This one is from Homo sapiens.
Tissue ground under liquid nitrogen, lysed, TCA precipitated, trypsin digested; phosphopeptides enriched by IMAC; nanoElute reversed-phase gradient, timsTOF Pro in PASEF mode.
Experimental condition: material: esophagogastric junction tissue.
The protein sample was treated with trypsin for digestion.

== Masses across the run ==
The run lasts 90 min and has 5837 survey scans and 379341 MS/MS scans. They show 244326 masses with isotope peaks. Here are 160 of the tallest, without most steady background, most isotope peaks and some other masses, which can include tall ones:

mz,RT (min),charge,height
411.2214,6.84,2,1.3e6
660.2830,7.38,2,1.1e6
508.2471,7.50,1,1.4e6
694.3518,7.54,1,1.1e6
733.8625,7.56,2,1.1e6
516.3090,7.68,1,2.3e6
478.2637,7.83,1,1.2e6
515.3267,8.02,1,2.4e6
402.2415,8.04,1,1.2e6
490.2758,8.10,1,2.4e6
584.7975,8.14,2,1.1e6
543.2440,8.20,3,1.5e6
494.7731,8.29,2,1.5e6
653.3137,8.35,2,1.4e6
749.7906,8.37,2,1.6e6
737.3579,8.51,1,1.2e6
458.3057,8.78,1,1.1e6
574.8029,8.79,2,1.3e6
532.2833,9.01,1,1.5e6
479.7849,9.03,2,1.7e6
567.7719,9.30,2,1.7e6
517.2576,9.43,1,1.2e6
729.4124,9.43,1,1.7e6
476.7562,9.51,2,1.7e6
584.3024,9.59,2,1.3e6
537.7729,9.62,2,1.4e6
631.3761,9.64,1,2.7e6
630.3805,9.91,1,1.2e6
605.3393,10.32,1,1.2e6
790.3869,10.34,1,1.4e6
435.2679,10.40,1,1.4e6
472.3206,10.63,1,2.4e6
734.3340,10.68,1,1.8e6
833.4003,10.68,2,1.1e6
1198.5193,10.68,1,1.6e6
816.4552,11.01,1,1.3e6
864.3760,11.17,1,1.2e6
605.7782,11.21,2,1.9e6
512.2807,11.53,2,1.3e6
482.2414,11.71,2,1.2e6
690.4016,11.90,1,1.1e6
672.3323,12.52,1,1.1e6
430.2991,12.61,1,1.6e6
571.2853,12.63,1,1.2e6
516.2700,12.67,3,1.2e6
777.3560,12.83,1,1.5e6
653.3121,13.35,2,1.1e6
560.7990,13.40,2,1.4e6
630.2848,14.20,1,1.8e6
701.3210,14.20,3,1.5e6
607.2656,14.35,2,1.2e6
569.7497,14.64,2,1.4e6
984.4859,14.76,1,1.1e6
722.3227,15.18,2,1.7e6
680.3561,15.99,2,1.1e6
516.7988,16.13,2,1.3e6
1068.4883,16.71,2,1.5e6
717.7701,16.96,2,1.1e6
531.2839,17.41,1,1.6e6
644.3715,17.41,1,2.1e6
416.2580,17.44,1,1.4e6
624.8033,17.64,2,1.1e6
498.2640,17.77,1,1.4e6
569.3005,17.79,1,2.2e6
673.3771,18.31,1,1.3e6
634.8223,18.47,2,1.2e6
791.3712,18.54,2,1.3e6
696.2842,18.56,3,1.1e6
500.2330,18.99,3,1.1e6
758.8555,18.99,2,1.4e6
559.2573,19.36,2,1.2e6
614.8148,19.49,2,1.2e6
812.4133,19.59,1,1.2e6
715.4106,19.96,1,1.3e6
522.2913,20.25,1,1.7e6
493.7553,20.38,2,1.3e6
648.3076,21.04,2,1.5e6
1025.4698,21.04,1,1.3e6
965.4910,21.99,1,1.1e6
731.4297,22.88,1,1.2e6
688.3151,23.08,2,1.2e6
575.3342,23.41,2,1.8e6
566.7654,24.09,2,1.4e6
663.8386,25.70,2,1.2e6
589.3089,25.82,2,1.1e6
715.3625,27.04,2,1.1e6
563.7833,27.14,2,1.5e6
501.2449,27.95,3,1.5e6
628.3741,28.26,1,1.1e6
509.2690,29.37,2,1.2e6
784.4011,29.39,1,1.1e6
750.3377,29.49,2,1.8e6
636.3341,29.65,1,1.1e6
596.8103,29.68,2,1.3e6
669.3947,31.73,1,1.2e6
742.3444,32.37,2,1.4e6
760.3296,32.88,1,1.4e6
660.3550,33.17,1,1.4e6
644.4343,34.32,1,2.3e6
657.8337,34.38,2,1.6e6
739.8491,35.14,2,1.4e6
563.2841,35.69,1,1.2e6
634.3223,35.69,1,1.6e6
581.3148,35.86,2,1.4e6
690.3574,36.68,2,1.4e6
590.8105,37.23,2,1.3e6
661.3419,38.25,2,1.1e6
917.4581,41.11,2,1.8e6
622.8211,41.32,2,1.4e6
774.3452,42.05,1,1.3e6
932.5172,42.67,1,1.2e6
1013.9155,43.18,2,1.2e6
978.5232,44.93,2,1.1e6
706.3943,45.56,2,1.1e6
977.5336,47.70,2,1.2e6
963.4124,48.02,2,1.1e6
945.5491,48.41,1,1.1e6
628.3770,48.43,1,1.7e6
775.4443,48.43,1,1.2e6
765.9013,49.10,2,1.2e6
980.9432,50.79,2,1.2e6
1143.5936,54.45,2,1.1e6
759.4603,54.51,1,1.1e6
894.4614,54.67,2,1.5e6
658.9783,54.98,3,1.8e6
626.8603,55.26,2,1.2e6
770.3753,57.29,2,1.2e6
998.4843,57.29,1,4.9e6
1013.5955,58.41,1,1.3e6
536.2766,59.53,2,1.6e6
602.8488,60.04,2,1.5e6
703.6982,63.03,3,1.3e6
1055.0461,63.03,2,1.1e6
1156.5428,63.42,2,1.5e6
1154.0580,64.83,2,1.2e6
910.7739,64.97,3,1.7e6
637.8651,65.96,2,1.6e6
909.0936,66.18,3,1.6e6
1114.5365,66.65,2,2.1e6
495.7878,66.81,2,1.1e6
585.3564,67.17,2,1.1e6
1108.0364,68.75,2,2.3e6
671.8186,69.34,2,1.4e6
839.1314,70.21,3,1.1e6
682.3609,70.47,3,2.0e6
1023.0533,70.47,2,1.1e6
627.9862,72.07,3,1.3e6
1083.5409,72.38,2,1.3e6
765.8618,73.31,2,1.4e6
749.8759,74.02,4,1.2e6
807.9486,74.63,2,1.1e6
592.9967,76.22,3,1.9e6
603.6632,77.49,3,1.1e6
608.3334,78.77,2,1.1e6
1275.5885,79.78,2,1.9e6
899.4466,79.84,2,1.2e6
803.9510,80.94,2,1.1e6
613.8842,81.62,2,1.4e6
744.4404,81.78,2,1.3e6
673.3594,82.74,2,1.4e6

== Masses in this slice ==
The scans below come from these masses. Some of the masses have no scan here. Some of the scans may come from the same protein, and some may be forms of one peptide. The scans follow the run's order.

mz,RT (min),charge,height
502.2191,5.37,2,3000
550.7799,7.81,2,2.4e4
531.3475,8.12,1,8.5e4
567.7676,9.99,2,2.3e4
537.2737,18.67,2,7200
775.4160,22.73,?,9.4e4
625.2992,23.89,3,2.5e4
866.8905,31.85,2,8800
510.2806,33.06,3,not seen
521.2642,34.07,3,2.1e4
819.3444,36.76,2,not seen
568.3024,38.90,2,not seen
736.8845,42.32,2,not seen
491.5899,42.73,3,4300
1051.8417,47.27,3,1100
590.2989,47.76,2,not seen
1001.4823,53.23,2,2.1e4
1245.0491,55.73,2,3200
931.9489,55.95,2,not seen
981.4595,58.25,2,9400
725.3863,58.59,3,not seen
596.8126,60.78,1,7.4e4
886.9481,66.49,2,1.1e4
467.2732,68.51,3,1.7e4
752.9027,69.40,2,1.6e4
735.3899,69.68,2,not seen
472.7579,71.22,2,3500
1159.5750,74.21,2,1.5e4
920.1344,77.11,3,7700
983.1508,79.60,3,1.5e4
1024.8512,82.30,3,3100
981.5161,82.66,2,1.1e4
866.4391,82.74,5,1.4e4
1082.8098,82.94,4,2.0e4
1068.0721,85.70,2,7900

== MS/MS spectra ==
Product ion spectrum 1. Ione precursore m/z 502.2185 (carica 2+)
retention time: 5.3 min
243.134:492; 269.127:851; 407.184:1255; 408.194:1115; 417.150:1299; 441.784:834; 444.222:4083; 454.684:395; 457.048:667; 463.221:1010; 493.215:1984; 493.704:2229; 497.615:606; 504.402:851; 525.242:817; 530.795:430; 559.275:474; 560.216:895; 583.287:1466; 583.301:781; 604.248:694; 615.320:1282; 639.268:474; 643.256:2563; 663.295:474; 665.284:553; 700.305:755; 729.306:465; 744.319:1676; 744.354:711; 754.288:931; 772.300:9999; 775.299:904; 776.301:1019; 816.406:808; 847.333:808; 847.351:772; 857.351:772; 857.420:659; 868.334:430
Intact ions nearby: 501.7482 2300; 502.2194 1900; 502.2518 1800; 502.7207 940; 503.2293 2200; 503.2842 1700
First choice: ENC(+57.02)RPDGR, probability 70%
Protein: Exosome complex component RRP43 (EXOSC8, Q96B26), if the peptide is right
Peak identities:
444.222,y4
493.215,parent-H2O^2
493.704,parent-NH3^2
560.216,b4
583.301,y5-NH3
639.268,b5-H2O
754.288,b6-H2O
772.300,b6

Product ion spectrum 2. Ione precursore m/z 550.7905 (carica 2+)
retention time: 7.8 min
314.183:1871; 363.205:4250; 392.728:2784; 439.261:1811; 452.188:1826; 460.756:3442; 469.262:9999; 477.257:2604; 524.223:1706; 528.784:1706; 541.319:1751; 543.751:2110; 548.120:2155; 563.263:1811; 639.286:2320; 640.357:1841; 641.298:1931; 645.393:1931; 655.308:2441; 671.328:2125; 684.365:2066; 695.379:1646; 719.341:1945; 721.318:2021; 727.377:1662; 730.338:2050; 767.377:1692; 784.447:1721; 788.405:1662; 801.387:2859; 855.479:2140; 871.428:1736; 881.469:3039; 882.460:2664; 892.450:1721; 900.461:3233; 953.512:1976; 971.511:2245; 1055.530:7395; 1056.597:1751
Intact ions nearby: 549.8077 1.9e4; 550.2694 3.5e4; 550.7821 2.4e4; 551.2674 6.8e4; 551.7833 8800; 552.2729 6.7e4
First choice: unassigned

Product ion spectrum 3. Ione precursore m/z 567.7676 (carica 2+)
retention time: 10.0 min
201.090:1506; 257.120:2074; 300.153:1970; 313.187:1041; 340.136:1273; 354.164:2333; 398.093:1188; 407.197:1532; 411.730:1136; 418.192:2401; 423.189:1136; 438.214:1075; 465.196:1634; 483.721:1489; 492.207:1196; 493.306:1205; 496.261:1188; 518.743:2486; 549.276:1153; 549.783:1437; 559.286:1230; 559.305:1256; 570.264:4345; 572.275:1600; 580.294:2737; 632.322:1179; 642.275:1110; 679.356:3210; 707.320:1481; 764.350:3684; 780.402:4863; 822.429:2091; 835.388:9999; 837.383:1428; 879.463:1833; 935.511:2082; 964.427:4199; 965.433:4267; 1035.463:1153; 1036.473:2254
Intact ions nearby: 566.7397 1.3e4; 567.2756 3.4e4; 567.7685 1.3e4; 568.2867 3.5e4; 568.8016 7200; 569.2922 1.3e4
First choice: VAEAGHYTMR, probability 99%
Protein: Platelet-derived growth factor receptor beta (PDGFRB, P09619)
Peak identities:
300.153,b3
354.164,y5^2
407.197,y3
418.192,y7^2
570.264,y4
707.320,y5
764.350,y6
835.388,y7
964.427,y8
965.433,y8 iso1
1035.463,y9

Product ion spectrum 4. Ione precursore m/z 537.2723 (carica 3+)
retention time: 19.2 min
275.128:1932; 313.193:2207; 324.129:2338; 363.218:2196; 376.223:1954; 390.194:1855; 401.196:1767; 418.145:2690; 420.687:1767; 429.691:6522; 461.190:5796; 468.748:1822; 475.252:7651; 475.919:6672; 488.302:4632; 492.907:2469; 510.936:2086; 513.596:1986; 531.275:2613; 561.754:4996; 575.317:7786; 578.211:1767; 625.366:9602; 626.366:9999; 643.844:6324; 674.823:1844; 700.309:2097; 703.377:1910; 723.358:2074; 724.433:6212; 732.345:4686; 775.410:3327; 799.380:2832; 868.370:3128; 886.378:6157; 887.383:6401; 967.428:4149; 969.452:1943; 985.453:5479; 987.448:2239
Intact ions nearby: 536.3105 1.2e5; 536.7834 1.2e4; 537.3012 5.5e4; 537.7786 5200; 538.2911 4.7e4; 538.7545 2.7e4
First choice: ADHHATN(-17.03)GVVHLIDK, probability 35%
Protein: Transforming growth factor-beta-induced protein ig-h3 (TGFBI, Q15582), if the peptide is right
Peak identities:
313.193,y5^2
324.129,b3
461.190,b4
475.252,y13^3
488.302,y4
513.596,y14^3
531.275,parent-H2O^3
561.754,b11^2
575.317,y11^2
625.366,y5
643.844,y12^2
703.377,y13-H2O^2
723.358,b14-H2O^2
724.433,y6
732.345,b14^2
868.370,b9-H2O
886.378,b9
887.383,b9 iso1
967.428,b10-H2O
985.453,b10

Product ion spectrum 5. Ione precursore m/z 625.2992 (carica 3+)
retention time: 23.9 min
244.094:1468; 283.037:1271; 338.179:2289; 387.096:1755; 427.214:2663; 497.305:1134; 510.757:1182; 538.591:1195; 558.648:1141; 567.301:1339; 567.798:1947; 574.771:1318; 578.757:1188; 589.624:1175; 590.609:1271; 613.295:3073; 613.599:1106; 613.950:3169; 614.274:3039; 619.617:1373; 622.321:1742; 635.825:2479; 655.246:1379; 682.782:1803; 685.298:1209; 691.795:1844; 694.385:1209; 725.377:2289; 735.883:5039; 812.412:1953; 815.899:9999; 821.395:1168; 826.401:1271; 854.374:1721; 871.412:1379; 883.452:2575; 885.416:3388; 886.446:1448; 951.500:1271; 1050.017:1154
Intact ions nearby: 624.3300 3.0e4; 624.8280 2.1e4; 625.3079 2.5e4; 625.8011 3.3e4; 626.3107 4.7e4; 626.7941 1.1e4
First choice: NEC(+57.02)SLHIHASYSISQK, probability 99%
Protein: Sortilin (SORT1, Q99523)
Peak identities:
244.094,b2
338.179,SLH internal
387.096,b3-NH3
510.757,y9^2
567.301,y10^2
619.617,parent-NH3^3
635.825,y11^2
691.795,b12-NH3^2
725.377,y6
735.883,y13^2
812.412,y7
815.899,y14^2
854.374,b7
871.412,y15-H2O^2
883.452,y8

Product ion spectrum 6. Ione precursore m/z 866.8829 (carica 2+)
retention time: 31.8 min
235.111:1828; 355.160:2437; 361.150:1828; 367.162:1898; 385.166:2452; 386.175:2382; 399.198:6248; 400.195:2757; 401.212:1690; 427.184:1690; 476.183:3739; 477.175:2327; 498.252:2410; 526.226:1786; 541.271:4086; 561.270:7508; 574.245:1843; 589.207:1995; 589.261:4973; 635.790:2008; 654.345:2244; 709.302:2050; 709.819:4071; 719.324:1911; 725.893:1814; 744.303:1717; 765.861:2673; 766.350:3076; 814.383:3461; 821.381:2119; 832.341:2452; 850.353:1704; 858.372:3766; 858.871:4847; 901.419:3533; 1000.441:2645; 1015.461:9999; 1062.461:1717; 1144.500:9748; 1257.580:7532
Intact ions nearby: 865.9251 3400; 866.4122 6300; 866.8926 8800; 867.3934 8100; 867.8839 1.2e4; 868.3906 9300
First choice: N(+0.98)SLC(+57.02)IENSC(+57.02)IAAHDK, probability 95%
Protein: Transforming growth factor-beta-induced protein ig-h3 (TGFBI, Q15582)
Peak identities:
361.150,SLC(+57.02) internal
399.198,y3
476.183,b4
541.271,y5
561.270,a5
589.261,b5
654.345,y6
709.302,y12^2
765.861,y13^2
814.383,y7
832.341,b7
858.372,parent-NH3^2
858.871,parent-NH3^2 iso1
901.419,y8
1015.461,y9
1144.500,y10
1257.580,y11

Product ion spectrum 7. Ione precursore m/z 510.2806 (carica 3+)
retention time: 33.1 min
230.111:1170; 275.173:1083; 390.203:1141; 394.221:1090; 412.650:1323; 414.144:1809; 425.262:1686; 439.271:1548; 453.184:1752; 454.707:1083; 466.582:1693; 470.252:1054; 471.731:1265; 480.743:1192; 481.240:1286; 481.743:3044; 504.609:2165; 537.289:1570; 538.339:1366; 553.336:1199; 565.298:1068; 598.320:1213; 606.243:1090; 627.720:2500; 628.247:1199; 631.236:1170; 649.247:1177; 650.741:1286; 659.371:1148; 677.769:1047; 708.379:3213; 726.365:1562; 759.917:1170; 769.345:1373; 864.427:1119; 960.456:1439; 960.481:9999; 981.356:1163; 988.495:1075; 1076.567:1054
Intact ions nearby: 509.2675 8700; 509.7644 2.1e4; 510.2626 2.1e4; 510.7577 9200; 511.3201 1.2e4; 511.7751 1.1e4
First choice: LGTALLPHQWQHK, probability 90%
Protein: Acyl-coenzyme A thioesterase 8 (ACOT8, O14734)
Peak identities:
394.221,y3-H2O
480.743,y7^2
481.240,y7^2 iso1
504.609,parent-NH3^3
537.289,y8^2
598.320,y4
708.379,y12^2
726.365,y5
960.481,y7

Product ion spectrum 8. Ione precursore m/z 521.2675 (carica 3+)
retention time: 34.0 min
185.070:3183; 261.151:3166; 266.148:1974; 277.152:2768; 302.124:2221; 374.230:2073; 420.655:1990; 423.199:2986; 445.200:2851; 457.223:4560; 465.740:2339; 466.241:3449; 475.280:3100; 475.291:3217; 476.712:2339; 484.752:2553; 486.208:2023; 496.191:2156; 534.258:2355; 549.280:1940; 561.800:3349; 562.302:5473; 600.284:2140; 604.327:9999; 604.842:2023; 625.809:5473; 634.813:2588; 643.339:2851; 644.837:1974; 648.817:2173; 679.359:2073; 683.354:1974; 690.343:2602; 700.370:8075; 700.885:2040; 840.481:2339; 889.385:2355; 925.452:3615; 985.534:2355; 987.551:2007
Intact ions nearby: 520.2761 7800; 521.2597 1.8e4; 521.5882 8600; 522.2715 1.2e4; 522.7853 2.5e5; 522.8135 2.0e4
First choice: YLYHGQT(-18.01)LETLGGK, probability 85%
Protein: Transforming growth factor-beta-induced protein ig-h3 (TGFBI, Q15582)
Peak identities:
261.151,y3
277.152,b2
423.199,b7^2
475.291,y5
484.752,y10-NH3^2
486.208,YHGQ internal
561.800,y11^2
604.327,y6
634.813,y12-NH3^2
643.339,y12^2
985.534,y10

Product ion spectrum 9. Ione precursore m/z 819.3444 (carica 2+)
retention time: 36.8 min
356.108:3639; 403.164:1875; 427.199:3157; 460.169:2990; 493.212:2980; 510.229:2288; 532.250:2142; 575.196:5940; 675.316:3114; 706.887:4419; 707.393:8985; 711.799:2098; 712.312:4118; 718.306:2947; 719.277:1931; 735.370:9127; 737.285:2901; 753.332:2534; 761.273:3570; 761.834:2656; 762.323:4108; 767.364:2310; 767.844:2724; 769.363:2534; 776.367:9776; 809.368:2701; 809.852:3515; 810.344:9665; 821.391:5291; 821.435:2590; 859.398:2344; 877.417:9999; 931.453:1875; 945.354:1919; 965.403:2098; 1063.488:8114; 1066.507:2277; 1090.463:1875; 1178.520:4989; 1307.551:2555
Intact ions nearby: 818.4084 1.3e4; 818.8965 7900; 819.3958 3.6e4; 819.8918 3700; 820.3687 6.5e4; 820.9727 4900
First choice: DSQEDWTTFTHDR, probability 99%
Protein: Phosphatidylinositol 3,4,5-trisphosphate 5-phosphatase 2 (INPPL1, O15357)
Peak identities:
427.199,y3
460.169,b4
532.250,y8^2
575.196,b5
675.316,y5
718.306,y11^2
753.332,y12-NH3^2
761.273,b6
761.834,y12^2
776.367,y6
810.344,parent-H2O^2
859.398,y7-H2O
877.417,y7
945.354,b8-H2O
1063.488,y8
1178.520,y9
1307.551,y10

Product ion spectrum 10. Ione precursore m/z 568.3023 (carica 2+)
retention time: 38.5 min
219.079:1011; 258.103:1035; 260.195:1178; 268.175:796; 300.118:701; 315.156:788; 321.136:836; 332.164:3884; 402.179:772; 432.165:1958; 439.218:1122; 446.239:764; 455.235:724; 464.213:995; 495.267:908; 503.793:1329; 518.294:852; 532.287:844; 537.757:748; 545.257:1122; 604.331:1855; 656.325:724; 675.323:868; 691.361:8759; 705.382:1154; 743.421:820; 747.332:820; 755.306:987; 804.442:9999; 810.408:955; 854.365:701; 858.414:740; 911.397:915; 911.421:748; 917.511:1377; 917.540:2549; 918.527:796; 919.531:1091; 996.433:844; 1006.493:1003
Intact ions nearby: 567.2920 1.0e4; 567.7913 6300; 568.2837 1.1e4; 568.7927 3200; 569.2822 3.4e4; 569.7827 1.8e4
First choice: SMLLSSEQLK, probability 99%
Protein: Phosphatidylinositol 4,5-bisphosphate 3-kinase catalytic subunit alpha isoform (PIK3CA, P42336)
Peak identities:
219.079,b2
260.195,y2
332.164,b3
532.287,b5
604.331,y5
691.361,y6
804.442,y7
858.414,b8-H2O
917.540,y8

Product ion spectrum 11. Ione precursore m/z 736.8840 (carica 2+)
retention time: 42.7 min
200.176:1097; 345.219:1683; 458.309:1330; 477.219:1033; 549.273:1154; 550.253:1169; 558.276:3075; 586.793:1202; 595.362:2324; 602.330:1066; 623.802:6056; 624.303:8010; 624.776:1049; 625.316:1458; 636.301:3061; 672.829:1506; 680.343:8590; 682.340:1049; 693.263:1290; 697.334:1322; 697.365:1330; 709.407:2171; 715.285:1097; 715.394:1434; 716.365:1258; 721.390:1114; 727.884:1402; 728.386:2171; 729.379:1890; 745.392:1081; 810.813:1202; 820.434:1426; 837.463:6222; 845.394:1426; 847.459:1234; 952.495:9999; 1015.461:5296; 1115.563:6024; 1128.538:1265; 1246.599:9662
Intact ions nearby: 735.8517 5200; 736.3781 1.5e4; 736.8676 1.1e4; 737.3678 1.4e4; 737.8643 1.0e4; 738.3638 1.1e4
First choice: IIMYDQNHLLGR, probability 99%
Protein: RNA polymerase-associated protein CTR9 homolog (CTR9, Q6PD62)
Peak identities:
345.219,y3
458.309,y4
549.273,y9-H2O^2
558.276,y9^2
595.362,y5
623.802,y10^2
624.303,y10^2 iso1
636.301,b5
680.343,y11^2
709.407,y6
727.884,parent-H2O^2
728.386,parent-NH3^2
820.434,y7-NH3
837.463,y7
952.495,y8
1015.461,b8
1115.563,y9
1128.538,b9
1246.599,y10

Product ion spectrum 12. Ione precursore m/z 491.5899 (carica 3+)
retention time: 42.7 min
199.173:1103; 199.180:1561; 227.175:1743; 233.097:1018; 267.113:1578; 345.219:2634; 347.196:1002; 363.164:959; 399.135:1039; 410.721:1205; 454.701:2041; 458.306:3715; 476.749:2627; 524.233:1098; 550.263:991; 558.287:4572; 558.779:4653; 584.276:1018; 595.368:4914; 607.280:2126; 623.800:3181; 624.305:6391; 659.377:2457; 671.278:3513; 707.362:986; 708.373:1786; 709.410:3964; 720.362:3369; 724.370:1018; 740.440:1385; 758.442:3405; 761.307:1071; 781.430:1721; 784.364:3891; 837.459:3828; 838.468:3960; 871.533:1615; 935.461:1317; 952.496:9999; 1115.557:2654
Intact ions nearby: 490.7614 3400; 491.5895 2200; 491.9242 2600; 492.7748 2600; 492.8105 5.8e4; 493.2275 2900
The same neutral mass as scan 11, at another charge and at about the same time. Recurring here: scan 11's y4, y5, y6, y7, y8, y9, y9^2 and y10^2.
First choice: IIMYDQNHLLGR, probability 99%
Protein: RNA polymerase-associated protein CTR9 homolog (CTR9, Q6PD62)
Peak identities:
199.180,a2
227.175,b2
345.219,y3
410.721,y7-NH3^2
458.306,y4
476.749,y8^2
558.287,y9^2
595.368,y5
623.800,y10^2
709.410,y6
837.459,y7
838.468,y7 iso1
935.461,y8-NH3
952.496,y8
1115.557,y9

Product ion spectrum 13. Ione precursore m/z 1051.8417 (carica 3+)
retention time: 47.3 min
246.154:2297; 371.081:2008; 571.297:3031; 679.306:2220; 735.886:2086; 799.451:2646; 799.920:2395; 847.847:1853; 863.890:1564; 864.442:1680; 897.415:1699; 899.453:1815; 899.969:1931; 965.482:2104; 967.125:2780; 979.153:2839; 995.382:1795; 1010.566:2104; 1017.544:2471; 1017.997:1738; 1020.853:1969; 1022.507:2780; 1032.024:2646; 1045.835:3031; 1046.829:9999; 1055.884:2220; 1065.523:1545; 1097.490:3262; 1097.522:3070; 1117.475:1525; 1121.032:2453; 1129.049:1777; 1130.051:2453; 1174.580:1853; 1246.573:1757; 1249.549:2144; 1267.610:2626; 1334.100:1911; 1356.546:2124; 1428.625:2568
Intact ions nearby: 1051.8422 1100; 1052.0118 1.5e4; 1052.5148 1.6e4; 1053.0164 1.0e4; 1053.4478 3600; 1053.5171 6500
First choice: VQHLALHAFHNTEVEAMQAESC(+57.02)YQLAR, probability 90%
Protein: RNA polymerase-associated protein CTR9 homolog (CTR9, Q6PD62)
Peak identities:
246.154,y2
799.451,b7
897.415,y7
899.453,b16^2
1017.544,b9
1045.835,parent-H2O^3
1097.490,y9
1129.049,b20^2
1246.573,y21^2
1334.100,b23^2

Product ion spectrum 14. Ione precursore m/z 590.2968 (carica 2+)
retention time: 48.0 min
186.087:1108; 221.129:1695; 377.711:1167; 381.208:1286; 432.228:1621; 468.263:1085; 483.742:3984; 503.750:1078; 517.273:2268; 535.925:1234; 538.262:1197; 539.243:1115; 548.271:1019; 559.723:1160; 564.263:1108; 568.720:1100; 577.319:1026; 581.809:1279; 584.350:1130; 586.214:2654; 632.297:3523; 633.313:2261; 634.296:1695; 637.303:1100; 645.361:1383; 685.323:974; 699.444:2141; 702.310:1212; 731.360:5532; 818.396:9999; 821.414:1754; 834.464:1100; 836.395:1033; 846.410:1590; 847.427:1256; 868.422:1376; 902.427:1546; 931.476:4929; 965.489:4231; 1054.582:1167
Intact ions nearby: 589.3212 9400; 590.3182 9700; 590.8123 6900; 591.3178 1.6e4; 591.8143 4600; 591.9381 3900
First choice: FTLSVDVEGGR, probability 99%
Protein: Phosphatidylinositol 3,4,5-trisphosphate 5-phosphatase 2 (INPPL1, O15357)
Peak identities:
221.129,a2
517.273,y5
632.297,y6
731.360,y7
818.396,y8
931.476,y9

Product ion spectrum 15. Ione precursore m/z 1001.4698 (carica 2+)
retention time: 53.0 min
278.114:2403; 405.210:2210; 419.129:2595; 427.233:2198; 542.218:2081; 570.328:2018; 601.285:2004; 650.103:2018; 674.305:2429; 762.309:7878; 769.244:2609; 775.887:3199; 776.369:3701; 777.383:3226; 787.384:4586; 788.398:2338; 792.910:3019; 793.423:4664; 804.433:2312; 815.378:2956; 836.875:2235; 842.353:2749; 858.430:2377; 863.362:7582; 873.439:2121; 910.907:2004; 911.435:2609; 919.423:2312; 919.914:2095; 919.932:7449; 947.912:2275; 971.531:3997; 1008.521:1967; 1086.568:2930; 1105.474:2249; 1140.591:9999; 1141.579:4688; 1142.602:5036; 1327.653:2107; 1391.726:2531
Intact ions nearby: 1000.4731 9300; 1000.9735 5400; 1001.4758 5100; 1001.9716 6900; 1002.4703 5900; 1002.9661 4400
First choice: ESIQEDLAEEAPC(+57.02)LQGGR, probability 60%
Protein: Phosphatidylinositol 3,4,5-trisphosphate 5-phosphatase 2 (INPPL1, O15357), if the peptide is right
Peak identities:
787.384,y7
815.378,b7
836.875,y15^2
858.430,y8

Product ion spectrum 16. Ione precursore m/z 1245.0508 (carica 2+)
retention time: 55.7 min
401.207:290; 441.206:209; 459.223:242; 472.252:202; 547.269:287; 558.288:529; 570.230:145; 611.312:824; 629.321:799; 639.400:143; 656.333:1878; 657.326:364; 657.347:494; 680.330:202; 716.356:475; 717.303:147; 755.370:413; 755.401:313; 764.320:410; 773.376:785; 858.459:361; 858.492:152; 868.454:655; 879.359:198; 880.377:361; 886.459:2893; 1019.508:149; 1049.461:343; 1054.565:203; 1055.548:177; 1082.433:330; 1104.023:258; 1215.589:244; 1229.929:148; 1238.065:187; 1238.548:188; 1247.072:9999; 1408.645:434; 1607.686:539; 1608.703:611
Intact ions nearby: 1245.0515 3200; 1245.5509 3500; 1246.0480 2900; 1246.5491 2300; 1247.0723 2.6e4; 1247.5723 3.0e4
First choice: ADIESSNYMAPYDNYVPSAPER, probability 85%
Protein: Platelet-derived growth factor receptor beta (PDGFRB, P09619)
Peak identities:
401.207,y3
472.252,y4
656.333,y6
717.303,b7
755.401,y7
880.377,b8
1082.433,b10

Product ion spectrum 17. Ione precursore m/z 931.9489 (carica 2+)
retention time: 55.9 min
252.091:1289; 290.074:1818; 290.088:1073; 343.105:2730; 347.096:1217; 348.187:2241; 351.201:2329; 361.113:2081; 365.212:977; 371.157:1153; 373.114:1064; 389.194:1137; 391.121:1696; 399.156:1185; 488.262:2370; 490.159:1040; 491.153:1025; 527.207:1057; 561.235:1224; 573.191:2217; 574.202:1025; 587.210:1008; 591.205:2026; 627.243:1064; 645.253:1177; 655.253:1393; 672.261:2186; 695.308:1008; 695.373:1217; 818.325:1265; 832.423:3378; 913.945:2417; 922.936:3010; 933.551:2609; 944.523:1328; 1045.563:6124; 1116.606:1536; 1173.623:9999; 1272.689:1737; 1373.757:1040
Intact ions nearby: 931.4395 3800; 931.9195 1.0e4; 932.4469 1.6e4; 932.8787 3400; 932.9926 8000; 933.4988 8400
First choice: EAC(+57.02)ETVGATLETLHFGK, probability 99%
Protein: Mitogen-activated protein kinase kinase kinase 5 (MAP3K5, Q99683)
Peak identities:
343.105,b3-H2O
351.201,y3
361.113,b3
488.262,y4
490.159,b4
573.191,b5-H2O
591.205,b5
672.261,b6-H2O
818.325,b8
922.936,parent-H2O^2
944.523,y8
1045.563,y9
1116.606,y10
1173.623,y11
1272.689,y12
1373.757,y13

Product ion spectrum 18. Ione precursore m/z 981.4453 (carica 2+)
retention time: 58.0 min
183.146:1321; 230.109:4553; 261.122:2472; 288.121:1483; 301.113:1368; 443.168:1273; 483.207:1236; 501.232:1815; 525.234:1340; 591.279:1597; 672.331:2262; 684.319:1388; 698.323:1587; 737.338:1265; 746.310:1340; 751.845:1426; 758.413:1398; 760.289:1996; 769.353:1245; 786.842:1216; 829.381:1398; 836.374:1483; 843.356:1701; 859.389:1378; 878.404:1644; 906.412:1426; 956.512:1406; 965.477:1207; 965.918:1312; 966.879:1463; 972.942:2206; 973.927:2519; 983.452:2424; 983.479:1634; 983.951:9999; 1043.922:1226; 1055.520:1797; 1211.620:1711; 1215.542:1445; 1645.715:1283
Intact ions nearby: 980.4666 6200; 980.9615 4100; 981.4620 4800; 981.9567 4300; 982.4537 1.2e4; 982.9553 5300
First choice: MDQADAQFHFVLNQSPN, probability 65%
Protein: RNA polymerase-associated protein CTR9 homolog (CTR9, Q6PD62), if the peptide is right
Peak identities:
672.331,y6
760.289,b7
906.412,b16-H2O^2
972.942,parent-NH3^2
1055.520,y9
1645.715,b14

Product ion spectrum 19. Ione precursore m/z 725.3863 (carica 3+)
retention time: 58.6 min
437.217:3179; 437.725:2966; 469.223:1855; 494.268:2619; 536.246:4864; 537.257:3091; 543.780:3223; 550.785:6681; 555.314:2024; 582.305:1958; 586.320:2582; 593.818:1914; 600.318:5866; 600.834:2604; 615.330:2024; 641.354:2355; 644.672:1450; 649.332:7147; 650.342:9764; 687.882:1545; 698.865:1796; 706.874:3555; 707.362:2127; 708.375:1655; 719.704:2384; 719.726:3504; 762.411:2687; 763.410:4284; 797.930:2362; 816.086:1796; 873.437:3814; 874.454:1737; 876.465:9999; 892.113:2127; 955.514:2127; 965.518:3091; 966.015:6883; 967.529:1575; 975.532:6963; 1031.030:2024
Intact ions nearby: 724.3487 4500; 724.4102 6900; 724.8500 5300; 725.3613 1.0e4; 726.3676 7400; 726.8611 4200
First choice: IMSHLGPHLNVVNLLGAC(+57.02)TK, probability 99%
Protein: Platelet-derived growth factor receptor beta (PDGFRB, P09619)
Peak identities:
437.217,b8^2
469.223,b4
536.246,y5
550.785,b10^2
582.305,b5
600.318,b11^2
649.332,y6
706.874,b13^2
762.411,y7
763.410,b14^2
873.437,b8
876.465,y8
965.518,y18^2
966.015,y18^2 iso1
975.532,y9
1031.030,y19^2

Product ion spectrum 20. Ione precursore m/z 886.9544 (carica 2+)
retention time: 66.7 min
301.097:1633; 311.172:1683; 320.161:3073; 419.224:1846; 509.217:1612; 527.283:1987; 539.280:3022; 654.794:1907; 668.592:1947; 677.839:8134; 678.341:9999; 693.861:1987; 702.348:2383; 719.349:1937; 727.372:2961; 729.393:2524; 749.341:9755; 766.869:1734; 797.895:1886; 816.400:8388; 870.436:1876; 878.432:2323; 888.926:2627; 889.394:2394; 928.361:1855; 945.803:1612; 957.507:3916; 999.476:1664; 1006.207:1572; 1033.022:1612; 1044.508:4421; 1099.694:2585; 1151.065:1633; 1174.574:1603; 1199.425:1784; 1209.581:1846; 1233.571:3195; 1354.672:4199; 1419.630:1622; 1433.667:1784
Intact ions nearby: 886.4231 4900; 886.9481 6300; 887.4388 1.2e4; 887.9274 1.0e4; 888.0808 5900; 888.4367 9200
First choice: GYVVPNVDLPPLC(+57.02)SSR, probability 90%
Protein: Exosome complex component RRP43 (EXOSC8, Q96B26)
Peak identities:
311.172,VPN internal
320.161,b3
419.224,b4
509.217,y4
539.280,PNVDL internal
677.839,y12^2
678.341,y12^2 iso1
719.349,y6
727.372,y13^2
729.393,b7
816.400,y7
878.432,parent-NH3^2
957.507,b9
1044.508,y9
1354.672,y12

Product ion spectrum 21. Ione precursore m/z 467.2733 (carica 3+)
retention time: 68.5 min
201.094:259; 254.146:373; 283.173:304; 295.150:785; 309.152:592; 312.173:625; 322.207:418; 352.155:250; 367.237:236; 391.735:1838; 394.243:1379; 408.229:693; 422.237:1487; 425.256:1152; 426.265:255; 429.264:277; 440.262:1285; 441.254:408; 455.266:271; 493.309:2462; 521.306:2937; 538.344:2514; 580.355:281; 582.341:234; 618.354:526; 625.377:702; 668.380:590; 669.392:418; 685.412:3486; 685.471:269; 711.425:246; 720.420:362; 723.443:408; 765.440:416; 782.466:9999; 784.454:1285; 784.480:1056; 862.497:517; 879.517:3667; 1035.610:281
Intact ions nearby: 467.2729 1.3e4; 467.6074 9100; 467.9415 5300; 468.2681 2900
First choice: PGLPGVPPFLLHR, probability 99%
Protein: Putative hydrolase DDAH2 (DDAH2, O95865)
Peak identities:
295.150,y2-NH3
312.173,y2
391.735,y6^2
394.243,a5
408.229,y3-NH3
422.237,b5
425.256,y3
440.262,y7^2
455.266,PPFL internal
493.309,a6
521.306,b6
538.344,y4
618.354,b7
668.380,y5-NH3
685.412,y5
765.440,y6-NH3
782.466,y6
879.517,y7
1035.610,y9

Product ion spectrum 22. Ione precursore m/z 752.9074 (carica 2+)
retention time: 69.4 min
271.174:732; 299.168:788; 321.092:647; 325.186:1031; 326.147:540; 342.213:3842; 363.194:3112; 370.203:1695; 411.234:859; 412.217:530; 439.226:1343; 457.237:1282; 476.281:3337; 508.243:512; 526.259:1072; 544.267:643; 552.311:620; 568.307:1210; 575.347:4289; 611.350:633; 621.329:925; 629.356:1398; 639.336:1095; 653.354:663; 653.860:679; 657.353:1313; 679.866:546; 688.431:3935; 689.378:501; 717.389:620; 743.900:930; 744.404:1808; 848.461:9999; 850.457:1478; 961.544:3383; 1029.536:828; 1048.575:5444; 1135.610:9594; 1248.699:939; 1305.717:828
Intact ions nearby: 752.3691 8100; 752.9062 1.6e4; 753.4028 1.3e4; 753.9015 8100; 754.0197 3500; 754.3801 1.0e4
First choice: AGAGLSSLC(+57.02)LVLSTR, probability 99%
Protein: Putative hydrolase DDAH2 (DDAH2, O95865)
Peak identities:
299.168,GAGL internal
342.213,a5
363.194,y3
370.203,b5
439.226,b6-H2O
457.237,b6
476.281,y4
526.259,b7-H2O
544.267,b7
568.307,y10^2
575.347,y5
629.356,a8
639.336,b8-H2O
653.354,y12^2
653.860,y12^2 iso1
657.353,b8
679.866,y13-H2O^2
688.431,y6
717.389,y14^2
743.900,parent-H2O^2
848.461,y7
961.544,y8
1029.536,b11
1048.575,y9
1135.610,y10
1248.699,y11
1305.717,y12

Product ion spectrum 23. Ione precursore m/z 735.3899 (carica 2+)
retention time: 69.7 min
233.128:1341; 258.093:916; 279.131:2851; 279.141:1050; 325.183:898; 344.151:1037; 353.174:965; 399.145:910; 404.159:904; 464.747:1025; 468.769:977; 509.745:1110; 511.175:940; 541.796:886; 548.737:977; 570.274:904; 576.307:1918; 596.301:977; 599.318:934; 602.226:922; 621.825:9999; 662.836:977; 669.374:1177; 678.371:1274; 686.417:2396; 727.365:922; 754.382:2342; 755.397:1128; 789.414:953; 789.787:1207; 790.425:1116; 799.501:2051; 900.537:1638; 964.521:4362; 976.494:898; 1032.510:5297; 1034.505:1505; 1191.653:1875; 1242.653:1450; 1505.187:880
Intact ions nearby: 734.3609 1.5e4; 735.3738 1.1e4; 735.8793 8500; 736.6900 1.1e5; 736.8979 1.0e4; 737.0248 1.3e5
First choice: unknown

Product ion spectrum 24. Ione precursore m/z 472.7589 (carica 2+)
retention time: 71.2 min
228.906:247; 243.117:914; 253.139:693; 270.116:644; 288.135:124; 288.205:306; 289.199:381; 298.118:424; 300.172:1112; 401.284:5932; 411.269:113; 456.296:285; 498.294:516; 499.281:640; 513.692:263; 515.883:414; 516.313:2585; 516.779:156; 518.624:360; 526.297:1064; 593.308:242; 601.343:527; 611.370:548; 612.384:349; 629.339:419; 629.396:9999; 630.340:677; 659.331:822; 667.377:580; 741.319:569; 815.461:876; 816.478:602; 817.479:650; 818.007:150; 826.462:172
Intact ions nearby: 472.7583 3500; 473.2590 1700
First choice: EWLDLLR, probability 99%
Protein: Phosphatidylinositol 3,4,5-trisphosphate 5-phosphatase 2 (INPPL1, O15357)
Peak identities:
288.135,a2
288.205,y2
298.118,b2-H2O
300.172,WL internal
401.284,y3
498.294,y4-H2O
499.281,y4-NH3
516.313,y4
629.396,y5
815.461,y6

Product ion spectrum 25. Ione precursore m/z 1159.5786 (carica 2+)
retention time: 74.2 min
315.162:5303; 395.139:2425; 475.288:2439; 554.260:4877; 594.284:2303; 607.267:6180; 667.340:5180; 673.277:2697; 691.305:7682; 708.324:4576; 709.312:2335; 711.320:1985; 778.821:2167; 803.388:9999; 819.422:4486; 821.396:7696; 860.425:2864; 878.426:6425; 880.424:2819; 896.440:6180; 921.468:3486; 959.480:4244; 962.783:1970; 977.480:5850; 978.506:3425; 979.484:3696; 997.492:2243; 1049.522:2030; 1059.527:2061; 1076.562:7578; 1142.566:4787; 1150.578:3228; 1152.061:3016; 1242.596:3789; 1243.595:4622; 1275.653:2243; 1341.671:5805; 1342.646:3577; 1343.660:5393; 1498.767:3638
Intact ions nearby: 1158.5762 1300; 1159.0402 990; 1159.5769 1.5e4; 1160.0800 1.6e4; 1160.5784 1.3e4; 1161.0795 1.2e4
First choice: SNLYETLGVVGSTTTQLYTDR, probability 99%
Protein: Transforming growth factor-beta-induced protein ig-h3 (TGFBI, Q15582)
Peak identities:
315.162,b3
554.260,y4
607.267,b5
667.340,y5
691.305,b6-NH3
708.324,b6
803.388,b7-H2O
821.396,b7
860.425,b8-H2O
878.426,b8
896.440,y7
959.480,b9-H2O
977.480,b9
979.484,y8-H2O
997.492,y8
1059.527,b10-NH3
1076.562,b10
1150.578,parent-H2O^2
1242.596,y11
1243.595,y11 iso1
1341.671,y12

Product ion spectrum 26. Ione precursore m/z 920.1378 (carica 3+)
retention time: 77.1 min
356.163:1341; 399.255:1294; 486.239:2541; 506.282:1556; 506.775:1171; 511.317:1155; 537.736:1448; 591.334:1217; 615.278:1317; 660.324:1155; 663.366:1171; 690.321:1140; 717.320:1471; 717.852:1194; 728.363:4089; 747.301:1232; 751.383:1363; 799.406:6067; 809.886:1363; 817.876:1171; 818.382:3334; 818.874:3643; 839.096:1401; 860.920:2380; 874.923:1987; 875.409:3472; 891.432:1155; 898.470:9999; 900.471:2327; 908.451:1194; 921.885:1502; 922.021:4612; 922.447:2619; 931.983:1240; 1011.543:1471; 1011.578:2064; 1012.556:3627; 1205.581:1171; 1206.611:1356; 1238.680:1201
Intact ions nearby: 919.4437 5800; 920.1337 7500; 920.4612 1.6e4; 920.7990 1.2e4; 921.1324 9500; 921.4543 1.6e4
First choice: MLEGPHYYTILDSGGIIVAIEHSSR, probability 90%
Protein: Sortilin (SORT1, Q99523)
Peak identities:
356.163,b3-H2O
486.239,y4
506.282,y9^2
537.736,b9-H2O^2
591.334,y11^2
615.278,y5
663.366,y13^2
728.363,y6
799.406,y7
817.876,b15^2
898.470,y8
1011.543,y9
1205.581,b10
1238.680,y12

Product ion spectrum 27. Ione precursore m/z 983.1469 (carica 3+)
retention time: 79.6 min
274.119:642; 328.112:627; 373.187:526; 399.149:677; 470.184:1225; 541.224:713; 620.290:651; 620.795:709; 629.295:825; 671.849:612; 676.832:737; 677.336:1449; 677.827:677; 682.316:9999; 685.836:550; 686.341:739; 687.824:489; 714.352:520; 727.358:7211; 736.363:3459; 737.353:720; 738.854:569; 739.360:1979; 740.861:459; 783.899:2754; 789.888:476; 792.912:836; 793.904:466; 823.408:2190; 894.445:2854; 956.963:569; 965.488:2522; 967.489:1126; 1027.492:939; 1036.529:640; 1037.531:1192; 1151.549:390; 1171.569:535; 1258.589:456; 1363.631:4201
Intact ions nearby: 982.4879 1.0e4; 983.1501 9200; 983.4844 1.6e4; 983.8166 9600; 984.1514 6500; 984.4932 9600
First choice: AMAVLTDHPYASLTLPDDAAADC(+57.02)LFLR, probability 90%
Protein: Putative hydrolase DDAH2 (DDAH2, O95865)
Peak identities:
274.119,b3
328.112,PDD internal
373.187,b4
399.149,PDDA internal
470.184,PDDAA internal
541.224,PDDAAA internal
620.290,b12-H2O^2
620.795,b12-H2O^2 iso1
629.295,b12^2
676.832,b13-H2O^2
682.316,y12^2
685.836,b13^2
686.341,b13^2 iso1
727.358,b14-H2O^2
736.363,b14^2
738.854,y13^2
783.899,b15-H2O^2
792.912,b15^2
823.408,y6
894.445,y7
965.488,y8
1027.492,b20^2
1036.529,y9
1151.549,y10
1363.631,y12

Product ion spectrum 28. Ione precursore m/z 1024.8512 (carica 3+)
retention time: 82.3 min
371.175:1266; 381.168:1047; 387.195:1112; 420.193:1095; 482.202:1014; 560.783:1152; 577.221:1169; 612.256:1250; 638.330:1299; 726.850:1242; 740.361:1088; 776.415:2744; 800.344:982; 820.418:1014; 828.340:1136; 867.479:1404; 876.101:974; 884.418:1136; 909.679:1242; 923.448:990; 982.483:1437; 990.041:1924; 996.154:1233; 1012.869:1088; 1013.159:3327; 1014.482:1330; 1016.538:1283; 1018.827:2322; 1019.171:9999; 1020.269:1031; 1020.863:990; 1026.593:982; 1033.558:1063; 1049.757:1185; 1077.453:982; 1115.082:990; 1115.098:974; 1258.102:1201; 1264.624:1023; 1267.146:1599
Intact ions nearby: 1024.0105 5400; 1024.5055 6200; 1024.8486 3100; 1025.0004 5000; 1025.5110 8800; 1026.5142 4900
First choice: QPSTQSDTYSMLALGNVWLQTLHQPTR, probability 60%
Protein: RNA polymerase-associated protein CTR9 homolog (CTR9, Q6PD62), if the peptide is right
Peak identities:
612.256,b6-NH3
638.330,y5
828.340,b8-NH3
867.479,y15^2
1018.827,parent-H2O^3
1019.171,parent-NH3^3
1077.453,b10-H2O

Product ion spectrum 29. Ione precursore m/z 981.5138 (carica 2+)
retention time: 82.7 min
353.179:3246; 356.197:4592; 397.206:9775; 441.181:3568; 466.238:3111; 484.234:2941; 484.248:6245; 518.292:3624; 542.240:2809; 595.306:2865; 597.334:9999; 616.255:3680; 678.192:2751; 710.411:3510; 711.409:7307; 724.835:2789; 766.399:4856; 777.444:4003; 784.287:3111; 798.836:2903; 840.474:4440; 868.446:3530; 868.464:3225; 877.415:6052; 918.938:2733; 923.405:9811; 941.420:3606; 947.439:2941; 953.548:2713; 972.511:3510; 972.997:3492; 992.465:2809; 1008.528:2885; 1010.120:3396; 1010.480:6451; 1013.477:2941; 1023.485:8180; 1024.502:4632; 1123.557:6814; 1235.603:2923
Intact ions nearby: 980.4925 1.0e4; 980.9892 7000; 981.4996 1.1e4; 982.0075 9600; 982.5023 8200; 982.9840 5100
First choice: NIQQIIEIEDTFETLR, probability 99%
Protein: Transforming growth factor-beta-induced protein ig-h3 (TGFBI, Q15582)
Peak identities:
356.197,b3
466.238,b4-H2O
484.248,b4
518.292,y4
597.334,b5
710.411,b6
766.399,y6
972.511,parent-H2O^2
972.997,parent-NH3^2
992.465,y8-H2O
1010.480,y8
1123.557,y9
1235.603,y10-NH3

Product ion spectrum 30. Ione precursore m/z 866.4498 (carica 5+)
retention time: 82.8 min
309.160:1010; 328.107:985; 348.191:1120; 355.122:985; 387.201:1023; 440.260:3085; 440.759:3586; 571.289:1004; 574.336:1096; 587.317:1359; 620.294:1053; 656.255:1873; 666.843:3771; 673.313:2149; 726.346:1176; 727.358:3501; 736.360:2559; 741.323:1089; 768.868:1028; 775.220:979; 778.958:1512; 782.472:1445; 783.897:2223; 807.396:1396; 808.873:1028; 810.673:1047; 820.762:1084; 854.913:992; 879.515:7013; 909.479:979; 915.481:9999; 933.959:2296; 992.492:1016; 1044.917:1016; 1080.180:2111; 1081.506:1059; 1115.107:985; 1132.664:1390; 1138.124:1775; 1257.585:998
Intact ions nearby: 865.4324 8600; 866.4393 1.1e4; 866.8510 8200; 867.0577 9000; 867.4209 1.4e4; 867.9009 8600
Compared with scan 21, the neutral mass is about 2928.41 Da heavier. The peaks in common include scan 21's y6, y7 and y7^2.
First choice: AMAVLTDHPYASLTLPDDAAADC(+57.02)LFLRPGLPGVPPFLLHR, probability 60%
Protein: Putative hydrolase DDAH2 (DDAH2, O95865), if the peptide is right
Peak identities:
440.260,y7^2
587.317,b6
620.294,b12-H2O^2
727.358,b14-H2O^2
736.360,b14^2
782.472,y6
783.897,b15-H2O^2
879.515,y7
915.481,y25^3
1081.506,b10-H2O
1132.664,y10
1138.124,y20^2
1257.585,b12

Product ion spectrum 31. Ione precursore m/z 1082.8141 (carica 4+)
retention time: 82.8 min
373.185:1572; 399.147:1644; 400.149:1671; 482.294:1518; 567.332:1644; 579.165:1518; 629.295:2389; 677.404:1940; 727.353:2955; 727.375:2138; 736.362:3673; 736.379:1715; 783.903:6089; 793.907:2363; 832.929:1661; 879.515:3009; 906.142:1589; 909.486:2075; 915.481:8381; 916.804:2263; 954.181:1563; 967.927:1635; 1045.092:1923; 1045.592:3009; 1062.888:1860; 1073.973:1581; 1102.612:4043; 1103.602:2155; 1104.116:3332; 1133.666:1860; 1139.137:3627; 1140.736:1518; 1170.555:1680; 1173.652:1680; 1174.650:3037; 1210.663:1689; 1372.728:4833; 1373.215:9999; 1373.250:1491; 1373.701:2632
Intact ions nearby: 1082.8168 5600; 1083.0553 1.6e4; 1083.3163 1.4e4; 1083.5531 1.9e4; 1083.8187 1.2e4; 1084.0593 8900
Against scan 27, this peptide measures about 1380.81 Da heavier. The peaks in common include that scan's b4, b12^2 and b14^2. Shifted by that mass, divided by the ion's charge: scan 27's y12^2 to 1372.728 (y25^2 here).
First choice: AMAVLTDHPYASLTLPDDAAADC(+57.02)LFLRPGLPGVPPFLLHR, probability 60%
Protein: Putative hydrolase DDAH2 (DDAH2, O95865), if the peptide is right
Peak identities:
373.185,b4
399.147,PDDA internal
629.295,b12^2
727.353,b14-H2O^2
736.362,b14^2
783.903,b15-H2O^2
879.515,y7
915.481,y25^3
1045.092,y18^2
1045.592,y18^2 iso1
1102.612,y19^2
1170.555,b11
1173.652,y21^2
1372.728,y25^2

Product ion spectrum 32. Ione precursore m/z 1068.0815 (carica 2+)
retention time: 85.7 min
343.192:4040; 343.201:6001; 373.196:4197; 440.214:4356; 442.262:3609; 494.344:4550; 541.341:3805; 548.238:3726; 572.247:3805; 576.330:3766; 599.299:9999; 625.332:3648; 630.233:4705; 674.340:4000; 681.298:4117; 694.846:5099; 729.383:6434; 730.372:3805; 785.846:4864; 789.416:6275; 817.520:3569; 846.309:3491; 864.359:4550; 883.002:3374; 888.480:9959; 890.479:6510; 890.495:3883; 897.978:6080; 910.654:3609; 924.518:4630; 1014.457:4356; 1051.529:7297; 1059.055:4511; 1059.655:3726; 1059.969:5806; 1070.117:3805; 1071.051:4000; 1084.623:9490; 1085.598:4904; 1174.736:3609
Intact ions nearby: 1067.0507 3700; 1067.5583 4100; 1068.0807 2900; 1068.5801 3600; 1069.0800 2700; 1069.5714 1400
First choice: TLQVVFEAYPPPTVLWFK, probability 90%
Protein: Platelet-derived growth factor receptor beta (PDGFRB, P09619)
Peak identities:
343.201,b3
442.262,b4
541.341,b5
789.416,y13-NH3^2
888.480,b8
1051.529,b9
1084.623,y9

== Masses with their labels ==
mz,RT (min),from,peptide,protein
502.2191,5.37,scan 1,ENC(+57.02)RPDGR (uncertain),"EXOSC8, if the peptide is right"
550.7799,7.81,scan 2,unlabelled,-
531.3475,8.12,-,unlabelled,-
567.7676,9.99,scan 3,VAEAGHYTMR,PDGFRB
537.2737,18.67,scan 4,ADHHATN(-17.03)GVVHLIDK (only a guess),"TGFBI, if the peptide is right"
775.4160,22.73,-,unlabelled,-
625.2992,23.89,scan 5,NEC(+57.02)SLHIHASYSISQK,SORT1
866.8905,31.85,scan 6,N(+0.98)SLC(+57.02)IENSC(+57.02)IAAHDK,TGFBI
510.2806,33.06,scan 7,LGTALLPHQWQHK,ACOT8
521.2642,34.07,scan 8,YLYHGQT(-18.01)LETLGGK,TGFBI
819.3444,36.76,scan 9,DSQEDWTTFTHDR,INPPL1
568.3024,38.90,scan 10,SMLLSSEQLK,PIK3CA
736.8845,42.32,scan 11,IIMYDQNHLLGR,CTR9
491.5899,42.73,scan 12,IIMYDQNHLLGR,CTR9
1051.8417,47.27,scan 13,VQHLALHAFHNTEVEAMQAESC(+57.02)YQLAR,CTR9
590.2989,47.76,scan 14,FTLSVDVEGGR,INPPL1
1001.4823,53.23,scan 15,ESIQEDLAEEAPC(+57.02)LQGGR (uncertain),"INPPL1, if the peptide is right"
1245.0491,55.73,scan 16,ADIESSNYMAPYDNYVPSAPER,PDGFRB
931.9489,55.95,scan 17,EAC(+57.02)ETVGATLETLHFGK,MAP3K5
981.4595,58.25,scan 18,MDQADAQFHFVLNQSPN (uncertain),"CTR9, if the peptide is right"
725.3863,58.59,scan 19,IMSHLGPHLNVVNLLGAC(+57.02)TK,PDGFRB
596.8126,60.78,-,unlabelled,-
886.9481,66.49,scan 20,GYVVPNVDLPPLC(+57.02)SSR,EXOSC8
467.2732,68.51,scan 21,PGLPGVPPFLLHR,DDAH2
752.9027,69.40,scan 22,AGAGLSSLC(+57.02)LVLSTR,DDAH2
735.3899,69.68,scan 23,unlabelled,-
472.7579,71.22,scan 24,EWLDLLR,INPPL1
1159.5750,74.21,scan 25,SNLYETLGVVGSTTTQLYTDR,TGFBI
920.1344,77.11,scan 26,MLEGPHYYTILDSGGIIVAIEHSSR,SORT1
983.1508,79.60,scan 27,AMAVLTDHPYASLTLPDDAAADC(+57.02)LFLR,DDAH2
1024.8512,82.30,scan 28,QPSTQSDTYSMLALGNVWLQTLHQPTR (uncertain),"CTR9, if the peptide is right"
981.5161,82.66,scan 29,NIQQIIEIEDTFETLR,TGFBI
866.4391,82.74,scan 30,AMAVLTDHPYASLTLPDDAAADC(+57.02)LFLRPGLPGVPPFLLHR (uncertain),"DDAH2, if the peptide is right"
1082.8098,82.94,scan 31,AMAVLTDHPYASLTLPDDAAADC(+57.02)LFLRPGLPGVPPFLLHR (uncertain),"DDAH2, if the peptide is right"
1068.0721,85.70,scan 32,TLQVVFEAYPPPTVLWFK,PDGFRB

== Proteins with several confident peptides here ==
- Scans 3, 16, 19 and 32: 4 peptides of Platelet-derived growth factor receptor beta (PDGFRB, P09619). These scans cover residues 335-352, 388-397, 654-673 and 764-785 of its 1106 residues.
- Scans 5 and 26: 2 peptides of Sortilin (SORT1, Q99523). These scans cover residues 456-471 and 518-542 of its 831 residues.
- Scans 6, 8, 25 and 29: 4 peptides of Transforming growth factor-beta-induced protein ig-h3 (TGFBI, Q15582). These scans cover residues 104-124, 242-257, 448-461 and 470-484 of its 683 residues. Scan 4 may belong here too.
- Scans 9, 14 and 24: 3 peptides of Phosphatidylinositol 3,4,5-trisphosphate 5-phosphatase 2 (INPPL1, O15357). These scans cover residues 332-342, 351-363 and 480-486 of its 1258 residues. Scan 15 may belong here too.
- Scans 11, 12 and 13: 2 peptides of RNA polymerase-associated protein CTR9 homolog (CTR9, Q6PD62). These scans cover residues 123-134 and 288-314 of its 1173 residues. Scans 18 and 28 may belong here too.
- Scans 21, 22 and 27: 3 peptides of Putative hydrolase DDAH2 (DDAH2, O95865). These scans cover residues 198-237 and 268-282 of its 285 residues. Scans 30 and 31 may belong here too.